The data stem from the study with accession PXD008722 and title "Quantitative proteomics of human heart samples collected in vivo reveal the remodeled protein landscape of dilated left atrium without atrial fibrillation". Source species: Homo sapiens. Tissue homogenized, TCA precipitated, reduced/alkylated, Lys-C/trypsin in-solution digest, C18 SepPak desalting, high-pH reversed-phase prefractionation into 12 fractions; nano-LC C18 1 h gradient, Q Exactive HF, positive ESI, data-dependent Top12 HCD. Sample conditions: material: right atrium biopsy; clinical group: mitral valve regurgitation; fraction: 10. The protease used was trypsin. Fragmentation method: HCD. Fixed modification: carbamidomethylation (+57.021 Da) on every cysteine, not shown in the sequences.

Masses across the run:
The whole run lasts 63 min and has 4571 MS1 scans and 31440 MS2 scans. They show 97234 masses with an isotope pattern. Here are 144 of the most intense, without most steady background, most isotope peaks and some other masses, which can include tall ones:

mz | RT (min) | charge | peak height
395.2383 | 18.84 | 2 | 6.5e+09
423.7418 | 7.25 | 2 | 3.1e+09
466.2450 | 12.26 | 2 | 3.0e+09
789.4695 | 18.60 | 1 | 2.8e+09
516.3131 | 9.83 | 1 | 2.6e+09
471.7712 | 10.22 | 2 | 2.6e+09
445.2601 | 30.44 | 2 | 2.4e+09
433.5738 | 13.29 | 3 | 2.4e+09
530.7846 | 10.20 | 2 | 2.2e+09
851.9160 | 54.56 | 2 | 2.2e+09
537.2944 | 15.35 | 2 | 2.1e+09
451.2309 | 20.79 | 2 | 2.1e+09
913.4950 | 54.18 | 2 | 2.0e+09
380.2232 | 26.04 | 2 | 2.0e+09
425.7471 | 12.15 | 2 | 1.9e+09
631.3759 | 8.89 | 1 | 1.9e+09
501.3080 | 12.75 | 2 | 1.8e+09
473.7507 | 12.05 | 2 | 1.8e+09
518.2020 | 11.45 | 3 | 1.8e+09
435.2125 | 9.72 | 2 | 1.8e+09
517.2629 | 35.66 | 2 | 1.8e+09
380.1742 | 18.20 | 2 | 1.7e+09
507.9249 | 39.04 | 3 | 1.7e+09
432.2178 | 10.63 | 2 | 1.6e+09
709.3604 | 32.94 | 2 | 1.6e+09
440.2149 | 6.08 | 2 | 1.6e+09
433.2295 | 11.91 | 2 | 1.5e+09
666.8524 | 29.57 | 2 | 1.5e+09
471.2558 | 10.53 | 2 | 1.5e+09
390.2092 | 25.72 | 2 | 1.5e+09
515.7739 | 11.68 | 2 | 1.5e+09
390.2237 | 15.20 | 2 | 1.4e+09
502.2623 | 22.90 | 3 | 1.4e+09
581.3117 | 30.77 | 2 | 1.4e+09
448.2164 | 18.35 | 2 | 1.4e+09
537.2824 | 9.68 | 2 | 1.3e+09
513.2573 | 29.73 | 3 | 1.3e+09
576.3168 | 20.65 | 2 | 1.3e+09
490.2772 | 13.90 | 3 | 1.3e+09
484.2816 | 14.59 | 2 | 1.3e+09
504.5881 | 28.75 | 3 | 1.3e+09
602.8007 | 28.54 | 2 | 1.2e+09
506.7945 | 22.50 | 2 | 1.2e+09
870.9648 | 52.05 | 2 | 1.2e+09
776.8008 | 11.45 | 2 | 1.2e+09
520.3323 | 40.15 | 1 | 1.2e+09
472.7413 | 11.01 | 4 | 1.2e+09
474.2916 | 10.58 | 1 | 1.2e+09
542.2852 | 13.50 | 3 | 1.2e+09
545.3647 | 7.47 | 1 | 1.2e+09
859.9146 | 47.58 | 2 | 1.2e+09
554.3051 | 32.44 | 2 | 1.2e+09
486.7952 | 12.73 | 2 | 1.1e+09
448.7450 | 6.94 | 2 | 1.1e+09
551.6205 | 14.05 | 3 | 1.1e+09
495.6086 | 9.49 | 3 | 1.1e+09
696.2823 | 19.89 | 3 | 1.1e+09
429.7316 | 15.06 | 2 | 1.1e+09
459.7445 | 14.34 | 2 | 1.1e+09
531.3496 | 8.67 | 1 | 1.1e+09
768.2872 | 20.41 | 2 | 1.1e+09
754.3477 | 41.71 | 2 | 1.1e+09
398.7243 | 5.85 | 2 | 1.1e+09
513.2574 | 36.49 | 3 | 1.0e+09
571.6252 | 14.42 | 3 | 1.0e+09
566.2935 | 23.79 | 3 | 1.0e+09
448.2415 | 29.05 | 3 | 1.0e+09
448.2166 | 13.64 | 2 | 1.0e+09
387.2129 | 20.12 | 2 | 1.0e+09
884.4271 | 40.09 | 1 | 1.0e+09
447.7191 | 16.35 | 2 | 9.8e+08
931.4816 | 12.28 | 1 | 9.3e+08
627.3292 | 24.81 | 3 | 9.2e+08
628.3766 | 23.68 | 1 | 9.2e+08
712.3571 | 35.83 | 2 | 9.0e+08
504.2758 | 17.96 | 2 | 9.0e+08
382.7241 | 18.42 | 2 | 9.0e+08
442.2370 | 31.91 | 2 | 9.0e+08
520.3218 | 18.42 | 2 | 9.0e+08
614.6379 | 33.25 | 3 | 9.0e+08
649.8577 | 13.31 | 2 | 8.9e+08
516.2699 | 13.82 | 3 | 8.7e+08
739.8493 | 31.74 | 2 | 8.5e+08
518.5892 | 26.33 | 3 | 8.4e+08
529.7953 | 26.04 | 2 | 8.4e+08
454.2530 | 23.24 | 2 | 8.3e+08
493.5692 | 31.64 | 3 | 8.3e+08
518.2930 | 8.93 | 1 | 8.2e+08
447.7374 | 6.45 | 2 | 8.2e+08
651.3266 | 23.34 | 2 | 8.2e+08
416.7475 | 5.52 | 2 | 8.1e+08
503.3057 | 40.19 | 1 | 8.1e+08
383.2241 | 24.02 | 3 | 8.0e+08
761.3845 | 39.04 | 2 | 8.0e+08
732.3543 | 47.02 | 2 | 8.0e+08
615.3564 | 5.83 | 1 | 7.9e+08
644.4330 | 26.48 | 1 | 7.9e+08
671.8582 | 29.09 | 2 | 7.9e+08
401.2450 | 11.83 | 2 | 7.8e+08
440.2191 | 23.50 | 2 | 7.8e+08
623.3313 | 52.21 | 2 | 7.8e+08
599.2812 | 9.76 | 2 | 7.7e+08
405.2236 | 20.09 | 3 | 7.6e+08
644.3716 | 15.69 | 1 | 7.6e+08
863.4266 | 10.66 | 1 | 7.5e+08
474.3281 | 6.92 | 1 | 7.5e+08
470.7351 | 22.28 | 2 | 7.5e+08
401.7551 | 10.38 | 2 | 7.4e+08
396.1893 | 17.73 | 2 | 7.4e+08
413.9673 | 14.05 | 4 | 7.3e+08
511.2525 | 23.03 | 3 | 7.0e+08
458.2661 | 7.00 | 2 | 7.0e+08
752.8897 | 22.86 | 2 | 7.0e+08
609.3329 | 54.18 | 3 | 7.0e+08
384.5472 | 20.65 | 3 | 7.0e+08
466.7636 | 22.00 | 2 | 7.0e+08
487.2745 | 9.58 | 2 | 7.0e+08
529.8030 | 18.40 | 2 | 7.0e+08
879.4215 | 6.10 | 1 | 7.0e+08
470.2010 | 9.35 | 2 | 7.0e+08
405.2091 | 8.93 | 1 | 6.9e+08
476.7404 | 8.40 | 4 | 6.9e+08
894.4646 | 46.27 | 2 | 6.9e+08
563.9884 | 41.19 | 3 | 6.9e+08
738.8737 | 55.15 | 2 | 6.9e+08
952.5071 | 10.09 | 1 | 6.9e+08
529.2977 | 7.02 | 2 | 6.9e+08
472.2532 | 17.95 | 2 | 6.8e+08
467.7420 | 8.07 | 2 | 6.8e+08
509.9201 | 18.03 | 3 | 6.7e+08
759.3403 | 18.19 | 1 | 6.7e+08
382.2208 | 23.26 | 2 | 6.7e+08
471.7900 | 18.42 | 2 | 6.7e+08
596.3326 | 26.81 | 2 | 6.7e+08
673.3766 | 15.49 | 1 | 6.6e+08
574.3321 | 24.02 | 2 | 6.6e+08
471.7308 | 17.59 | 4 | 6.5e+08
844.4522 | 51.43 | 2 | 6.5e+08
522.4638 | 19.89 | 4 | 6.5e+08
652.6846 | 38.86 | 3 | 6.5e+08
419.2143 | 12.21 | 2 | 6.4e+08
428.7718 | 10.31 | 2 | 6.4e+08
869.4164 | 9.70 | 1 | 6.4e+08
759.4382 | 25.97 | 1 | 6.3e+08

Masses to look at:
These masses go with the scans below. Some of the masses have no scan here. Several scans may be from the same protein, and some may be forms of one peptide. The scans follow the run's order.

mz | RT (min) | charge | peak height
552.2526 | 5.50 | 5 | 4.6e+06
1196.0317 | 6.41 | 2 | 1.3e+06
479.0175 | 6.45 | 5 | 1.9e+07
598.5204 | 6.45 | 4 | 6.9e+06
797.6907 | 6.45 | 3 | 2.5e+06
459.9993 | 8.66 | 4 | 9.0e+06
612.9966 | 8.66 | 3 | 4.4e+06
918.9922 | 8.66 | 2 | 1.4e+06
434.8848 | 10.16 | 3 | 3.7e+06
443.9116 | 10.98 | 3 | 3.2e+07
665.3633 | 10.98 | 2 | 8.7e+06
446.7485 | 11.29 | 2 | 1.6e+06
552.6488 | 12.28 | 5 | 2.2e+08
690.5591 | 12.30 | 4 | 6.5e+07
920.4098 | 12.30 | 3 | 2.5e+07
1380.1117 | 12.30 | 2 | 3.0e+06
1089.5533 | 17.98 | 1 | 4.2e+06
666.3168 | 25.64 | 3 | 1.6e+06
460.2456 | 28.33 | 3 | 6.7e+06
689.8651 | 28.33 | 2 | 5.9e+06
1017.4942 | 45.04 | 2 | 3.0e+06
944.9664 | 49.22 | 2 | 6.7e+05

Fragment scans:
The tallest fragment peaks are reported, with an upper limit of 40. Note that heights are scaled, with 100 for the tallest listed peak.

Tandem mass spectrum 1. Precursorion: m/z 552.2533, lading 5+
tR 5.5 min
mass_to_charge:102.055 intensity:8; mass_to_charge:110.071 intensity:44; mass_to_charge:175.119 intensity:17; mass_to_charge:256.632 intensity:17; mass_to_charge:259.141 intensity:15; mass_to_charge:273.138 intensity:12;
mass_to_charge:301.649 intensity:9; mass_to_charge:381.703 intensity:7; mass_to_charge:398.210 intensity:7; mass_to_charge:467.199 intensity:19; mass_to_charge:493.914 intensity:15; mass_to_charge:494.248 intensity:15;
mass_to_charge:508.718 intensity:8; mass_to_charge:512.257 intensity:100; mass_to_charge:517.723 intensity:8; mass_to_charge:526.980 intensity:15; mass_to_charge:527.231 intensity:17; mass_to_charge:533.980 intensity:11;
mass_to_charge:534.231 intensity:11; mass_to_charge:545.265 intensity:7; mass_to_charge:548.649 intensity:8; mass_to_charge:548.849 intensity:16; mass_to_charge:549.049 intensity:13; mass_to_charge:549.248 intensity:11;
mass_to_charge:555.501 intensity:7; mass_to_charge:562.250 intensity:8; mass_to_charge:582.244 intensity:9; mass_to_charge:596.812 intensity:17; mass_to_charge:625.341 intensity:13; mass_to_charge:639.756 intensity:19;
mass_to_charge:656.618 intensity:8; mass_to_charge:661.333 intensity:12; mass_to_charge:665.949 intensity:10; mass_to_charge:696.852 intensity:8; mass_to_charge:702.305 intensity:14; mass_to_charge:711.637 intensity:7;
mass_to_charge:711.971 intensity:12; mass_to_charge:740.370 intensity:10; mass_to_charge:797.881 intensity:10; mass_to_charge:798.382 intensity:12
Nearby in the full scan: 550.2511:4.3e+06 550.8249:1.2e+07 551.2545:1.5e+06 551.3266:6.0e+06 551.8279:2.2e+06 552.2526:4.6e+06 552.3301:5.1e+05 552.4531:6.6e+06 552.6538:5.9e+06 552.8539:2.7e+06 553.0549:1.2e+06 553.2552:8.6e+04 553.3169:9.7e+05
Top hit: GHRGHGSEDTEDSAEHRHHLP(ox)SHR (60%); GHRGHGSEDTEDSAEHRHHLPSH(ox)R (15%); anything else (25%)
Protein: Sarcoplasmic reticulum histidine-rich calcium-binding protein (HRC, P23327), if the peptide is right
Peak annotations, taking the likeliest candidate:
- y1, 175.119
- y4, 512.257
- y4(2+), 256.632
- y5, 625.341
- y6(2+), 381.703
- y9(2+), 596.812
- y9(3+), 398.210
- y10(2+), 661.333
- y11(2+), 696.852
- y12(2+), 740.370
- y12(3+), 493.914
- y13(2+), 797.881
- b5, 545.265
- b5(2+), 273.138
- b6(2+), 301.649
- b9(2+), 467.199
- b10(2+), 517.723
- b11(2+), 582.244
- b12(2+), 639.756
- b18(3+), 665.949
- b19(3+), 711.637
- y4-H2O, 494.248
- b10-H2O(2+), 508.718
- prec-H2O(5+), 548.649
- prec-NH3(5+), 548.849
- immonium E, 102.055
- immonium H, 110.071
- prec-NH3(5+) 13C, 549.049
- prec-NH3(5+) 13C2, 549.248
- b19(3+) 13C, 711.971
- y13(2+) 13C, 798.382

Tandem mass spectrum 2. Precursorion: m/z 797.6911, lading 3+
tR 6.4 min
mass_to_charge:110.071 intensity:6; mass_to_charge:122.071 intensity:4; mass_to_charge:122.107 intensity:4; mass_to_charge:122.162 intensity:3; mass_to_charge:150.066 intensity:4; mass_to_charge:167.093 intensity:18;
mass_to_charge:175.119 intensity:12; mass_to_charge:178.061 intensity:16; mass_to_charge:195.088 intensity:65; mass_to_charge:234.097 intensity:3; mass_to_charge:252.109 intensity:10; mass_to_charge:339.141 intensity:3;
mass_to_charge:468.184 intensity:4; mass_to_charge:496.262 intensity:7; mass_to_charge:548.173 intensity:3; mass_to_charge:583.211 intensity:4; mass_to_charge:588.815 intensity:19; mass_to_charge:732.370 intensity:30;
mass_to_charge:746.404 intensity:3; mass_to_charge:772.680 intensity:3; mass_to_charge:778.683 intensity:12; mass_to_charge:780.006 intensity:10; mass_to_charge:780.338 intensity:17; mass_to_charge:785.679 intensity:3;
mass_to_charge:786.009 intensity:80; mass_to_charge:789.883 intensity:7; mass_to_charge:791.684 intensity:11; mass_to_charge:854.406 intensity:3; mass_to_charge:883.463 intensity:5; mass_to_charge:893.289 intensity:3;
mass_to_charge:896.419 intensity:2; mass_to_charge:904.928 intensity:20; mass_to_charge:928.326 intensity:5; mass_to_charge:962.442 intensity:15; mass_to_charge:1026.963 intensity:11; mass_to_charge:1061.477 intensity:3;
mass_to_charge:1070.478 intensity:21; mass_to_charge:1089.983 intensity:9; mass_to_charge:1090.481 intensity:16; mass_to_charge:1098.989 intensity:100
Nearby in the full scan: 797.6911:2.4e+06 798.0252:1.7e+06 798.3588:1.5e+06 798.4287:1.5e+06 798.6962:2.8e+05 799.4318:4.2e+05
Top hit: GHGSEDTEDSAEHRHHLPSHR (99%)
Protein: Sarcoplasmic reticulum histidine-rich calcium-binding protein (HRC, P23327)
Peak annotations:
- y1, 175.119
- y4, 496.262
- y6, 746.404
- y7, 883.463
- y9(2+), 588.815
- y12(2+), 732.370
- y13(2+), 789.883
- y14(2+), 854.406
- y15(2+), 904.928
- y16(2+), 962.442
- y17(2+), 1026.963
- y18(2+), 1070.478
- y19(2+), 1098.989
- y20(3+), 778.683
- b2, 195.088
- b3, 252.109
- b4, 339.141
- b5, 468.184
- b6, 583.211
- b9, 928.326
- y15-NH3(2+), 896.419
- y18-H2O(2+), 1061.477
- y19-H2O(2+), 1089.983
- y19-NH3(2+), 1090.481
- b3-H2O, 234.097
- a2, 167.093
- prec-H2O(3+), 791.684
- immonium H, 110.071

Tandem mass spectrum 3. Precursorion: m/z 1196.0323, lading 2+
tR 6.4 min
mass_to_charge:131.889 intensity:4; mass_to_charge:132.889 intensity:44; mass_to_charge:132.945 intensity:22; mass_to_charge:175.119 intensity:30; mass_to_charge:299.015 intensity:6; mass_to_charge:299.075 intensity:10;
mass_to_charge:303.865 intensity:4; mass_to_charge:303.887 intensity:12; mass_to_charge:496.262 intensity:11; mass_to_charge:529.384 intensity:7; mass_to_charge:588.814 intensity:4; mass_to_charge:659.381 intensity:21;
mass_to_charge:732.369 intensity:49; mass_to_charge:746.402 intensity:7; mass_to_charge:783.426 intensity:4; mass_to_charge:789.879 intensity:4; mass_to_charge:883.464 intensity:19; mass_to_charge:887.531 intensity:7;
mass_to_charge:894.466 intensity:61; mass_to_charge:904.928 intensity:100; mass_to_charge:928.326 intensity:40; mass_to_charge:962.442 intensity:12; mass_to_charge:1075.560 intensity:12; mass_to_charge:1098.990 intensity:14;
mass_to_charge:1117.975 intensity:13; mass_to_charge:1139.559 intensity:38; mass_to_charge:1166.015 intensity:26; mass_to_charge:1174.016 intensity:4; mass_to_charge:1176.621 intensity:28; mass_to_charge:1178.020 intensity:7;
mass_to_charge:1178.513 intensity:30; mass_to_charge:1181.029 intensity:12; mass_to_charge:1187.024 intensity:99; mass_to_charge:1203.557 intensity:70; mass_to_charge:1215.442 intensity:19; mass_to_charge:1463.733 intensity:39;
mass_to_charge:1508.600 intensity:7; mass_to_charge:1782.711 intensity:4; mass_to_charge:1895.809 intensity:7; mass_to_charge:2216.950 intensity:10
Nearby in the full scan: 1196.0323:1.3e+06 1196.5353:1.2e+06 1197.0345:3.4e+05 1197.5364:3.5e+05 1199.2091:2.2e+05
Same neutral mass as scan 2, in a different charge state and at about the same time. The peaks in common include that scan's y4, y6, y7, y12(2+), y13(2+), y15(2+), y16(2+) and y19(2+).
Top hit: GHGSEDTEDSAEHRHHLPSHR (99%)
Protein: Sarcoplasmic reticulum histidine-rich calcium-binding protein (HRC, P23327)
Peak annotations:
- y1, 175.119
- y4, 496.262
- y6, 746.402
- y7, 883.464
- y9, 1176.621
- y12, 1463.733
- y12(2+), 732.369
- y13(2+), 789.879
- y15(2+), 904.928
- y16(2+), 962.442
- y19(2+), 1098.990
- b9, 928.326
- b12, 1215.442
- b14, 1508.600
- b16, 1782.711
- b17, 1895.809
- b20, 2216.950
- prec-H2O(2+), 1187.024

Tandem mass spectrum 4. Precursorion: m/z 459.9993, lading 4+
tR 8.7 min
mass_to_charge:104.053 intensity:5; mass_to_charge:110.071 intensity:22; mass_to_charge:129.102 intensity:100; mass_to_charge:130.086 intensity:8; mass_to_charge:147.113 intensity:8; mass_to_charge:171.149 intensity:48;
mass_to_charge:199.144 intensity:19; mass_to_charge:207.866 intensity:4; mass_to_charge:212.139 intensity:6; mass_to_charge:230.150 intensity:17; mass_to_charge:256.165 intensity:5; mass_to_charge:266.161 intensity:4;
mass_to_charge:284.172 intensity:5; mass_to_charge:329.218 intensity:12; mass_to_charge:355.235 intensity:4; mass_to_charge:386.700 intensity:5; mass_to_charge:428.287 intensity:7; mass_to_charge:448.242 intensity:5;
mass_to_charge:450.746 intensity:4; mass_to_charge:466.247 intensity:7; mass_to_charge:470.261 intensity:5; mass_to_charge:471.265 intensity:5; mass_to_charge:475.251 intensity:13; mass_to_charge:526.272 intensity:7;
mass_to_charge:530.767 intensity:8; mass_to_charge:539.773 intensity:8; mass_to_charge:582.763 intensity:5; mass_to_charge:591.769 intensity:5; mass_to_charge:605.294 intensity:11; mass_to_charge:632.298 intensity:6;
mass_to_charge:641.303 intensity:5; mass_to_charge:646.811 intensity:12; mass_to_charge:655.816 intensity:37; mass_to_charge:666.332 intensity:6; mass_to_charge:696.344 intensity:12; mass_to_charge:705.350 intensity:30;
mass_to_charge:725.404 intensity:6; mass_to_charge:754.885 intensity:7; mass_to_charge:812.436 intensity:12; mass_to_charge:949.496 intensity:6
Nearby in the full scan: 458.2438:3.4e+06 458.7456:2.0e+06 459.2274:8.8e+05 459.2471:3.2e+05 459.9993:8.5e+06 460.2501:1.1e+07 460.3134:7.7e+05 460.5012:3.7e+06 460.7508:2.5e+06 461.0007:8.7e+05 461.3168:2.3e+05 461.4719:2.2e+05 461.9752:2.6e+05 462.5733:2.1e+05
Top hit: TKVVVTMEHSAKGNAHK (99%)
Protein: Succinyl-CoA:3-ketoacid coenzyme A transferase 1, mitochondrial (OXCT1, P55809)
Peak annotations:
- y1, 147.113
- y2, 284.172
- y5, 526.272
- y7, 725.404
- y8, 812.436
- y9, 949.496
- y9(2+), 475.251
- y10(2+), 539.773
- y11(2+), 605.294
- y12(2+), 655.816
- y13(2+), 705.350
- y14(2+), 754.885
- b2, 230.150
- b3, 329.218
- b4, 428.287
- y1-H2O, 129.102
- y1-NH3, 130.086
- y2-H2O, 266.161
- y9-H2O(2+), 466.247
- y10-H2O(2+), 530.767
- y12-H2O(2+), 646.811
- y13-H2O(2+), 696.344
- b2-H2O, 212.139
- internal VV-CO, 171.149
- internal VV, 199.144
- immonium M, 104.053
- immonium H, 110.071

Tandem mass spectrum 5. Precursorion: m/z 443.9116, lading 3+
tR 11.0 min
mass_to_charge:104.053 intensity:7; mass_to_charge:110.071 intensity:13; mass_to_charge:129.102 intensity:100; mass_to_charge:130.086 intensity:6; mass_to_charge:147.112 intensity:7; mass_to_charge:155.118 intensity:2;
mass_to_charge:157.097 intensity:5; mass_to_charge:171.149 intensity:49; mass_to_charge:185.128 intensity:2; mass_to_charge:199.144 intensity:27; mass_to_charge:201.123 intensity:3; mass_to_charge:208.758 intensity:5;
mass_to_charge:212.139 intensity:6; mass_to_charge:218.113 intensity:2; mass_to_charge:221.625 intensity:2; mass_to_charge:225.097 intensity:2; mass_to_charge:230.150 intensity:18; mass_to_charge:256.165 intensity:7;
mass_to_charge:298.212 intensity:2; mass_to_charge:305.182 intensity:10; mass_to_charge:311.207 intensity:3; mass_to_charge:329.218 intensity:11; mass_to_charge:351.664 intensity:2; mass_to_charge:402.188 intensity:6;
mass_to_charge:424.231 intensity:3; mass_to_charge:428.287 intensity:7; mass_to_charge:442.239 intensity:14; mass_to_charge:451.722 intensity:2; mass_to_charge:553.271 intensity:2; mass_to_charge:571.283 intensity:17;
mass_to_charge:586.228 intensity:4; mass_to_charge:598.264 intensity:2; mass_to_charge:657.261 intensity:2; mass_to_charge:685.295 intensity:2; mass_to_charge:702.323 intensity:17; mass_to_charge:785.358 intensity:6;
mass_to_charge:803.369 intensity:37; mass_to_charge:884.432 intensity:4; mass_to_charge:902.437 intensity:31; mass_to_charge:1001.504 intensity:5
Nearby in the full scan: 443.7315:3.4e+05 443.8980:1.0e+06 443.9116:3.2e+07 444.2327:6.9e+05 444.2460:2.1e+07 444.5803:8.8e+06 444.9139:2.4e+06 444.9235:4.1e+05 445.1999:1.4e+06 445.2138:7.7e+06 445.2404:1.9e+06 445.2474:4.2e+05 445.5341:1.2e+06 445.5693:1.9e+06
Against scan 4, this peptide measures about 507.26 Da lighter. Recurring here: that scan's b2, b3, b4 and y1. Shifted by that mass, divided by the ion's charge: scan 4's y8 to 305.182 (y3 here), y9 to 442.239 (y4 here), y9(2+) to 221.625 (y4(2+) here), y11(2+) to 351.664 (y6(2+) here), y12(2+) to 402.188 (y7(2+) here).
Top hit: TKVVVTMEHSAK (99%)
Protein: Succinyl-CoA:3-ketoacid coenzyme A transferase 1, mitochondrial (OXCT1, P55809)
Peak annotations:
- y1, 147.112
- y3, 305.182
- y4, 442.239
- y4(2+), 221.625
- y5, 571.283
- y6, 702.323
- y6(2+), 351.664
- y7, 803.369
- y7(2+), 402.188
- y8, 902.437
- y8(2+), 451.722
- y9, 1001.504
- b2, 230.150
- b3, 329.218
- b4, 428.287
- y1-H2O, 129.102
- y1-NH3, 130.086
- y2-NH3, 201.123
- y4-H2O, 424.231
- y5-H2O, 553.271
- y6-NH3, 685.295
- y7-H2O, 785.358
- y8-H2O, 884.432
- b2-H2O, 212.139
- b3-H2O, 311.207
- internal VV-CO, 171.149
- internal VV, 199.144
- internal HS, 225.097
- internal VVV, 298.212
- immonium M, 104.053
- immonium H, 110.071

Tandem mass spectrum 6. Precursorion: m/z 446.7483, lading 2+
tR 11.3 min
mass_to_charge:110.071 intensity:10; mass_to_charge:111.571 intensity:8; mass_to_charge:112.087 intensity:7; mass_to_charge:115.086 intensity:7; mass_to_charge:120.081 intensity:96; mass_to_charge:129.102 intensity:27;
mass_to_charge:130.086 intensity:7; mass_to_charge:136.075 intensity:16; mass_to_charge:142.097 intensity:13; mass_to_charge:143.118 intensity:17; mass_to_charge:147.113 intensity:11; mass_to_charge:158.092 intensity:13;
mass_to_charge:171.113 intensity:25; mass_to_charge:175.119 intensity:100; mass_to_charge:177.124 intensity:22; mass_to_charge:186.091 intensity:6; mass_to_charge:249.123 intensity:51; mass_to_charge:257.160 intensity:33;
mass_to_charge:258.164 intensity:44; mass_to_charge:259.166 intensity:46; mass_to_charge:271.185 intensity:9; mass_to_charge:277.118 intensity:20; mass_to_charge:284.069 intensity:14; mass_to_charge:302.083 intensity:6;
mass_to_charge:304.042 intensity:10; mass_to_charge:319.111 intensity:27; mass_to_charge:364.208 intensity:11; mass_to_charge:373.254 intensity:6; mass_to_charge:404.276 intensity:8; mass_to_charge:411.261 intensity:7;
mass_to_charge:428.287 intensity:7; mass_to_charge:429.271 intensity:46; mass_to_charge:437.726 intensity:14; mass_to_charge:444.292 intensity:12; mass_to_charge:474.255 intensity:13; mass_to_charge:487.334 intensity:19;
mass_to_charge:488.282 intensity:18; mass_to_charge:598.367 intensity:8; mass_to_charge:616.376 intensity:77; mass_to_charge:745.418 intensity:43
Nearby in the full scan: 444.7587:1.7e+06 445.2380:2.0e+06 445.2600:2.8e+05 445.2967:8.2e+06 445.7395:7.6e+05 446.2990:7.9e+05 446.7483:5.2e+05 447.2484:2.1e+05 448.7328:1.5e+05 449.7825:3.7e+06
Top hit: FEEALRK (98%)
Protein: Microtubule-associated tumor suppressor candidate 2 (MTUS2, Q5JR59)
Peak annotations:
- y1, 147.113
- y4, 487.334
- y5, 616.376
- y6, 745.418
- b2, 277.118
- y1-H2O, 129.102
- y1-NH3, 130.086
- y5-H2O, 598.367
- y6-H2O(2+), 364.208
- a2, 249.123
- immonium R-NH3, 112.087
- immonium F, 120.081

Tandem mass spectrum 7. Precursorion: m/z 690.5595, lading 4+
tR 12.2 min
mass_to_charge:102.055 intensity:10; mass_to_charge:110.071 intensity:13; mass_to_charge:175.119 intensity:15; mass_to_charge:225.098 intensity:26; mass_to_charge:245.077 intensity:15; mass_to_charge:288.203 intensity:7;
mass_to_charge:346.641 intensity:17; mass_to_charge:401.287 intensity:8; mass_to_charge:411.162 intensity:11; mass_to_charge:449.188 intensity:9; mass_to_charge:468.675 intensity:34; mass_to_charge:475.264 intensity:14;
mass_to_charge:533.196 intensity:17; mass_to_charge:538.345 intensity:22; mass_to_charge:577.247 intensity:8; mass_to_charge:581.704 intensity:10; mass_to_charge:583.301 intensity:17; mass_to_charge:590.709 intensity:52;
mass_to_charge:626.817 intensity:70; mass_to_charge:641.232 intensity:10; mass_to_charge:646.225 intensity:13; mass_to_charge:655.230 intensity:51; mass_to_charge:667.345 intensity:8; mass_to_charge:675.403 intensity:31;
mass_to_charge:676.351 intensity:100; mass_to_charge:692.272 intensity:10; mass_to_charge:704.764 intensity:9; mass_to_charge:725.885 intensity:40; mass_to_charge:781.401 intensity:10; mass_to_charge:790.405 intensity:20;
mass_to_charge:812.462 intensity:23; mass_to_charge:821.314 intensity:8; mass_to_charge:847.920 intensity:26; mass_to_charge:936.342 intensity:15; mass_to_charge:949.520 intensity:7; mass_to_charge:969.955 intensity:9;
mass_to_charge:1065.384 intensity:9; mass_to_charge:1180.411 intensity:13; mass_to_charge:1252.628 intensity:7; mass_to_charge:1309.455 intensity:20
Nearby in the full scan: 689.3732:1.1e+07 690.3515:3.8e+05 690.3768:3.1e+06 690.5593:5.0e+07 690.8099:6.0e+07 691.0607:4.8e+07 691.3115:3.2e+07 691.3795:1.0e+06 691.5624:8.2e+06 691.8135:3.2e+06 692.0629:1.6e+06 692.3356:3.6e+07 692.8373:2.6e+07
Top hit: SHSHQDEDEDEVVSSEHHHHILR (98%)
Protein: Sarcoplasmic reticulum histidine-rich calcium-binding protein (HRC, P23327)
Peak annotations:
- y1, 175.119
- y2, 288.203
- y3, 401.287
- y4, 538.345
- y5, 675.403
- y6, 812.462
- y7, 949.520
- y7(2+), 475.264
- y9(2+), 583.301
- y10, 1252.628
- y10(2+), 626.817
- y11(2+), 676.351
- y12(2+), 725.885
- y13(2+), 790.405
- y14(2+), 847.920
- y16(2+), 969.955
- b2, 225.098
- b4, 449.188
- b5, 577.247
- b6, 692.272
- b6(2+), 346.641
- b7, 821.314
- b7(2+), 411.162
- b8, 936.342
- b8(2+), 468.675
- b9, 1065.384
- b9(2+), 533.196
- b10, 1180.411
- b10(2+), 590.709
- b11, 1309.455
- b11(2+), 655.230
- b12(2+), 704.764
- y11-H2O(2+), 667.345
- y13-H2O(2+), 781.401
- b10-H2O(2+), 581.704
- b11-H2O(2+), 646.225
- internal DE, 245.077
- immonium E, 102.055
- immonium H, 110.071

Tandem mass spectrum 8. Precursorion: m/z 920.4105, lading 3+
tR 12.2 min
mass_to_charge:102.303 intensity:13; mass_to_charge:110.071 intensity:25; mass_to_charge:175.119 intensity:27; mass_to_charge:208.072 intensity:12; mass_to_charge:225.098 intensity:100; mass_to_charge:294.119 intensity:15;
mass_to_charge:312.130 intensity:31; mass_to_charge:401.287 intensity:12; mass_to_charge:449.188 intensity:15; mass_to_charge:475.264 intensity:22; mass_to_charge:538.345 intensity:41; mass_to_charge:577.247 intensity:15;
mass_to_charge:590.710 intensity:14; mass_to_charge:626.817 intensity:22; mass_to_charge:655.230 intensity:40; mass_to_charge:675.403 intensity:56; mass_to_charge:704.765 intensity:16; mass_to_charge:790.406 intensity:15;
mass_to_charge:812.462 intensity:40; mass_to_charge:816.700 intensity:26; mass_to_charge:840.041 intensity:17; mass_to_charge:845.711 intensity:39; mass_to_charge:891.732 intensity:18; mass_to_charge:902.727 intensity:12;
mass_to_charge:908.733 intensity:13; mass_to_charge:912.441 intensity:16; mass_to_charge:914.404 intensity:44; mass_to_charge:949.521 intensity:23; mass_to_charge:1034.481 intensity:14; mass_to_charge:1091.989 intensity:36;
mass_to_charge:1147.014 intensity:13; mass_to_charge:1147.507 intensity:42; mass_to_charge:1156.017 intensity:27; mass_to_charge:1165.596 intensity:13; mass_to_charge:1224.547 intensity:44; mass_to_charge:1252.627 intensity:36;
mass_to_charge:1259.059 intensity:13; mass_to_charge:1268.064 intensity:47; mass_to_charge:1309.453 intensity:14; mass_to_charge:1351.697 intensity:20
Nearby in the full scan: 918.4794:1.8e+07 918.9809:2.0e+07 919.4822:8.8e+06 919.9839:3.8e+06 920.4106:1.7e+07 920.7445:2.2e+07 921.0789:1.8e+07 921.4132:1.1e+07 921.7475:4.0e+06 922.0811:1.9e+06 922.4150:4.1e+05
Same neutral mass as scan 7, at another charge and at about the same time. Recurring here: scan 7's y4, y5, y6, y7, y7(2+), y10, y10(2+) and y13(2+).
Top hit: SHSHQDEDEDEVVSSEHHHHILR (99%)
Protein: Sarcoplasmic reticulum histidine-rich calcium-binding protein (HRC, P23327)
Peak annotations:
- y1, 175.119
- y3, 401.287
- y4, 538.345
- y5, 675.403
- y6, 812.462
- y7, 949.521
- y7(2+), 475.264
- y9, 1165.596
- y10, 1252.627
- y10(2+), 626.817
- y11, 1351.697
- y13(2+), 790.406
- y15(2+), 912.441
- y17(2+), 1034.481
- y18(2+), 1091.989
- y19(2+), 1156.017
- y20(2+), 1224.547
- y20(3+), 816.700
- y21(2+), 1268.064
- y21(3+), 845.711
- b2, 225.098
- b3, 312.130
- b4, 449.188
- b5, 577.247
- b10(2+), 590.710
- b11, 1309.453
- b11(2+), 655.230
- b12(2+), 704.765
- y19-H2O(2+), 1147.014
- y19-NH3(2+), 1147.507
- y21-H2O(2+), 1259.059
- b3-H2O, 294.119
- prec-H2O(3+), 914.404
- immonium H, 110.071

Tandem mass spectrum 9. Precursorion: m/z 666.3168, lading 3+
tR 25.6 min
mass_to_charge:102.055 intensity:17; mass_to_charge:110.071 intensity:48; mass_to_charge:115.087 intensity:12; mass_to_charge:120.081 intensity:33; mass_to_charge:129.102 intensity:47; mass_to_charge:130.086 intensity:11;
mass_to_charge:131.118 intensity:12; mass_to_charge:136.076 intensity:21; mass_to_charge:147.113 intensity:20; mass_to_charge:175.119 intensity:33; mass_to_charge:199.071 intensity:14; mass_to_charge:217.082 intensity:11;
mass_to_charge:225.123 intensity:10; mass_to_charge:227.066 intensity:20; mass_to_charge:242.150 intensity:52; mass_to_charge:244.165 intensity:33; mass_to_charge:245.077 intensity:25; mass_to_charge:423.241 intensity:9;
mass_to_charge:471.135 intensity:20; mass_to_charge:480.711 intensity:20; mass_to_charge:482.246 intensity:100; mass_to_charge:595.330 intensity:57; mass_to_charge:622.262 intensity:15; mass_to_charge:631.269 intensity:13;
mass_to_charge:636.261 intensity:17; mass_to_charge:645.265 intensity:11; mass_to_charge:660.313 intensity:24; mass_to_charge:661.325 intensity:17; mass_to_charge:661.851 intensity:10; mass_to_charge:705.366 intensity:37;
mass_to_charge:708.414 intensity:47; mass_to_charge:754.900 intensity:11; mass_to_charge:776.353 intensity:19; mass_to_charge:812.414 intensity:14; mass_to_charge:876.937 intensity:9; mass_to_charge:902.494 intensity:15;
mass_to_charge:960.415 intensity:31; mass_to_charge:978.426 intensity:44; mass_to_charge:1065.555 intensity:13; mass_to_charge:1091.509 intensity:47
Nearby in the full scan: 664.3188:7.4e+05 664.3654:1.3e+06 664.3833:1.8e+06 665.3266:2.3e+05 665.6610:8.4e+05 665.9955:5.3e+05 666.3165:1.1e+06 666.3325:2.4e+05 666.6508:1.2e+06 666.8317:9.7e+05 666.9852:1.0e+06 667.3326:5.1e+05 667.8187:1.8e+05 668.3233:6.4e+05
Top hit: EDEDVSKEYGHLLP(ox)GHR (70%); anything else (30%)
Protein: Sarcoplasmic reticulum histidine-rich calcium-binding protein (HRC, P23327), if the peptide is right
Peak annotations:
- y1, 175.119
- y4, 482.246
- y5, 595.330
- y6, 708.414
- y7(2+), 423.241
- y8, 902.494
- y9, 1065.555
- y11(2+), 661.851
- y12(2+), 705.366
- y13(2+), 754.900
- y14(2+), 812.414
- y15(2+), 876.937
- b2, 245.077
- b11(2+), 645.265
- b2-H2O, 227.066
- b4-H2O, 471.135
- b11-H2O(2+), 636.261
- a1, 102.055
- a2, 217.082
- prec-H2O(3+), 660.313
- immonium H, 110.071
- immonium Y, 136.076

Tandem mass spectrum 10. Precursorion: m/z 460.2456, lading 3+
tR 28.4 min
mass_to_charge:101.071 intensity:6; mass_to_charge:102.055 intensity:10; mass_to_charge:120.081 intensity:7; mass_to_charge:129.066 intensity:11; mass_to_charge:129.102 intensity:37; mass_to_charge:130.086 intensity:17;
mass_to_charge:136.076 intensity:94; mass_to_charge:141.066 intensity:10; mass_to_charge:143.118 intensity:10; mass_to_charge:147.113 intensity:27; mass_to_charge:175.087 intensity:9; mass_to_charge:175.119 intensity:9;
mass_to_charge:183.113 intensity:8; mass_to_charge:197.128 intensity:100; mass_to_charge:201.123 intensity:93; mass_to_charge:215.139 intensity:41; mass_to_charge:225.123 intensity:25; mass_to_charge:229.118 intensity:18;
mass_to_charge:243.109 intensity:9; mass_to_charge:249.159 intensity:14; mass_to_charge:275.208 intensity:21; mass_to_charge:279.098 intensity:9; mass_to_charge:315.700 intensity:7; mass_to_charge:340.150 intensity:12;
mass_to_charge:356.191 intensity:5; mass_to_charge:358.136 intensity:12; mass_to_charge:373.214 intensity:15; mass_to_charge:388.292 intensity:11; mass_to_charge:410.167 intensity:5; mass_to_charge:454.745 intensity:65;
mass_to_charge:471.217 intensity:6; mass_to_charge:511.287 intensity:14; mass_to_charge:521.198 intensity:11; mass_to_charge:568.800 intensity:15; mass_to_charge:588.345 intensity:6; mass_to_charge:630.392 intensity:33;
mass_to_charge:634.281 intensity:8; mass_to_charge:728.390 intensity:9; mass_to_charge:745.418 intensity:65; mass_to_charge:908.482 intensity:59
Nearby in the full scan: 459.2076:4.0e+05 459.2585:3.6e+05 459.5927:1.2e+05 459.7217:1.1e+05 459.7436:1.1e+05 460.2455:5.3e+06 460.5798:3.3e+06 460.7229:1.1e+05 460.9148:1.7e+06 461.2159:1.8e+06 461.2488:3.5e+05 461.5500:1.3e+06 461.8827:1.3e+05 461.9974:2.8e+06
Top hit: ELDLYDNQIKK (99%)
Protein: Protein phosphatase 1 regulatory subunit 7 (PPP1R7, Q15435)
Peak annotations:
- y1, 147.113
- y2, 275.208
- y3, 388.292
- y5, 630.392
- y5(2+), 315.700
- y6, 745.418
- y6(2+), 373.214
- y7, 908.482
- y7(2+), 454.745
- y8(2+), 511.287
- y9(2+), 568.800
- y1-H2O, 129.102
- y1-NH3, 130.086
- y6-NH3, 728.390
- b2-H2O, 225.123
- b3-H2O, 340.150
- a1, 102.055
- a2, 215.139
- internal LD-CO, 201.123
- internal LD, 229.118
- internal NQ, 243.109
- internal YD, 279.098
- internal NQI, 356.191
- internal DNQ, 358.136
- internal DNQI, 471.217
- internal YDNQ, 521.198
- immonium Q, 101.071
- immonium Y, 136.076

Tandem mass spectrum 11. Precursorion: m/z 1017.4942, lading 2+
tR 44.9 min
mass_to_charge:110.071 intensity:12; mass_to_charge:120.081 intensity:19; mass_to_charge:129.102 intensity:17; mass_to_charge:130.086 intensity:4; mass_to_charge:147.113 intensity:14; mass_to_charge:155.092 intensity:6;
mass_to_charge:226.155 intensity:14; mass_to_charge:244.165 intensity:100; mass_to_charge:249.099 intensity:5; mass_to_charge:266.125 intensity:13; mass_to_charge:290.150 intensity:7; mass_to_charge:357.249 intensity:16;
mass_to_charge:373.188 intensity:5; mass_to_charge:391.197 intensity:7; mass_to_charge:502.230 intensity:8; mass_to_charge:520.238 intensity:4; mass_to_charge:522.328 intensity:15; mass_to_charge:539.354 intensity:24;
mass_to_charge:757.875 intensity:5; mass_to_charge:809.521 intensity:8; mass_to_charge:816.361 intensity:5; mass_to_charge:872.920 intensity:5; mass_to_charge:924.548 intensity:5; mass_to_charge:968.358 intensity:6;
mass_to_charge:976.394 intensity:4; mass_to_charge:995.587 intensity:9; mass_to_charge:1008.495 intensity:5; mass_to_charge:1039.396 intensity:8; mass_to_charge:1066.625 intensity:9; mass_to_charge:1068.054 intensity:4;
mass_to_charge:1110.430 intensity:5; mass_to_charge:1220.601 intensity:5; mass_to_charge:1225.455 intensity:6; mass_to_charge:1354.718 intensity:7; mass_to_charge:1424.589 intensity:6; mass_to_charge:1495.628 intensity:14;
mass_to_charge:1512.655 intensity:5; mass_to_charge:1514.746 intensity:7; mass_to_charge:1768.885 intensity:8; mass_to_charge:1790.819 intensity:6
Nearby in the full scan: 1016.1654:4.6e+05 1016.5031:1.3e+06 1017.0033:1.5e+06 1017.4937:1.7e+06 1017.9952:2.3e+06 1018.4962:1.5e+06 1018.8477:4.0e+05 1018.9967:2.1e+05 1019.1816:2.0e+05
Top hit: HQAFM(ox)AELASNKEWLDK (30%); HQAFMAELASNKEW(ox)LDK (5%); anything else (65%)
Protein: Spectrin beta chain, non-erythrocytic 1 (SPTBN1, Q01082), if the peptide is right
Peak annotations, taking the likeliest candidate:
- y1, 147.113
- y15, 1768.885
- b2, 266.125
- y1-H2O, 129.102
- y1-NH3, 130.086
- b2-NH3, 249.099
- prec-H2O(2+), 1008.495
- immonium H, 110.071
- immonium F, 120.081

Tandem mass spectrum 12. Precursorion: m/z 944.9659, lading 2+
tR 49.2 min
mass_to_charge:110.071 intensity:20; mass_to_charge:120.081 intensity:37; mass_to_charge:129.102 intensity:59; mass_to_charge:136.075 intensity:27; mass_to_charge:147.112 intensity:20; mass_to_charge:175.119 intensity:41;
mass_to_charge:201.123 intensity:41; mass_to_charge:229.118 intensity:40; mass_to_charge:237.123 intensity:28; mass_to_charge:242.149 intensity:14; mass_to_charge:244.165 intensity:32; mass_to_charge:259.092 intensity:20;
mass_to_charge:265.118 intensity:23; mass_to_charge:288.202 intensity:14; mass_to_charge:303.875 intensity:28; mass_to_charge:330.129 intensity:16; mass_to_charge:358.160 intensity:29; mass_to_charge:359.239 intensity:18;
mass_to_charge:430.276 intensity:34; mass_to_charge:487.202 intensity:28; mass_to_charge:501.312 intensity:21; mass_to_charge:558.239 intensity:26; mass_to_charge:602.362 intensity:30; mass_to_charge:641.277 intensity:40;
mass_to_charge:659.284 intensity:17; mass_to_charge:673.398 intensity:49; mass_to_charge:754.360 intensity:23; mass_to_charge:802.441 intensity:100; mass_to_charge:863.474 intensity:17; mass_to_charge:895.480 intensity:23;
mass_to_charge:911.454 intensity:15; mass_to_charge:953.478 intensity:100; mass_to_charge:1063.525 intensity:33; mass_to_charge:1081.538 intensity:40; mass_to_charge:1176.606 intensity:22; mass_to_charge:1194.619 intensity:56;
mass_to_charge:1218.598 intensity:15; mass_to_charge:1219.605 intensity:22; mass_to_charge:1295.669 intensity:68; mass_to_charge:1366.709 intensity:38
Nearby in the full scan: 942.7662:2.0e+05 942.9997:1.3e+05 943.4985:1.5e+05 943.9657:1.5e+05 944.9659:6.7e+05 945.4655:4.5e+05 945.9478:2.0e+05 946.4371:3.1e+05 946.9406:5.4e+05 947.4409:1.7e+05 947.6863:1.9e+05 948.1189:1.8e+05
Top hit: unknown

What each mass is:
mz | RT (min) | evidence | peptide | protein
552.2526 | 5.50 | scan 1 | GHRGHGSEDTEDSAEHRHHLP(ox)SHR (uncertain) | HRC, if the peptide is right
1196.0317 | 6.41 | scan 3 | GHGSEDTEDSAEHRHHLPSHR | HRC
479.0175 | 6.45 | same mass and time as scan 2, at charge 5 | GHGSEDTEDSAEHRHHLPSHR | HRC
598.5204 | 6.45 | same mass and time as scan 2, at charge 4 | GHGSEDTEDSAEHRHHLPSHR | HRC
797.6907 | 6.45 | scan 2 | GHGSEDTEDSAEHRHHLPSHR | HRC
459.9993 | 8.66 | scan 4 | TKVVVTMEHSAKGNAHK | OXCT1
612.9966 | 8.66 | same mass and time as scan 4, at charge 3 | TKVVVTMEHSAKGNAHK | OXCT1
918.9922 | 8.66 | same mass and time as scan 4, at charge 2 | TKVVVTMEHSAKGNAHK | OXCT1
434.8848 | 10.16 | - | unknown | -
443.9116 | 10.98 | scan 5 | TKVVVTMEHSAK | OXCT1
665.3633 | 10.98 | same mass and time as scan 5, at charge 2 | TKVVVTMEHSAK | OXCT1
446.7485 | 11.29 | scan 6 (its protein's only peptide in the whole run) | FEEALRK | MTUS2 (rests on one peptide)
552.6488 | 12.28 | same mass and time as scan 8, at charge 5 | SHSHQDEDEDEVVSSEHHHHILR | HRC
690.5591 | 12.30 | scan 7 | SHSHQDEDEDEVVSSEHHHHILR | HRC
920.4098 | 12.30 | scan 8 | SHSHQDEDEDEVVSSEHHHHILR | HRC
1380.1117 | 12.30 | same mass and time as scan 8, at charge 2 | SHSHQDEDEDEVVSSEHHHHILR | HRC
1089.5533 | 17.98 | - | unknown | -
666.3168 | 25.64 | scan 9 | EDEDVSKEYGHLLP(ox)GHR (uncertain) | HRC, if the peptide is right
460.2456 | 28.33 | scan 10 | ELDLYDNQIKK | PPP1R7
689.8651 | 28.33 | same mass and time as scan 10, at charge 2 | ELDLYDNQIKK | PPP1R7
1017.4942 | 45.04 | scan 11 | HQAFM(ox)AELASNKEWLDK (only a guess) | SPTBN1, if the peptide is right
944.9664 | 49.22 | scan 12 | unknown | -

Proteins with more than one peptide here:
- Scans 2, 3, 7 and 8: 2 peptides of Sarcoplasmic reticulum histidine-rich calcium-binding protein (HRC, P23327). These scans cover residues 136-179 of its 699 residues. Scans 1 and 9 may belong here too.
- Scans 4 and 5: 2 peptides of Succinyl-CoA:3-ketoacid coenzyme A transferase 1, mitochondrial (OXCT1, P55809). These scans cover residues 435-451 of its 520 residues.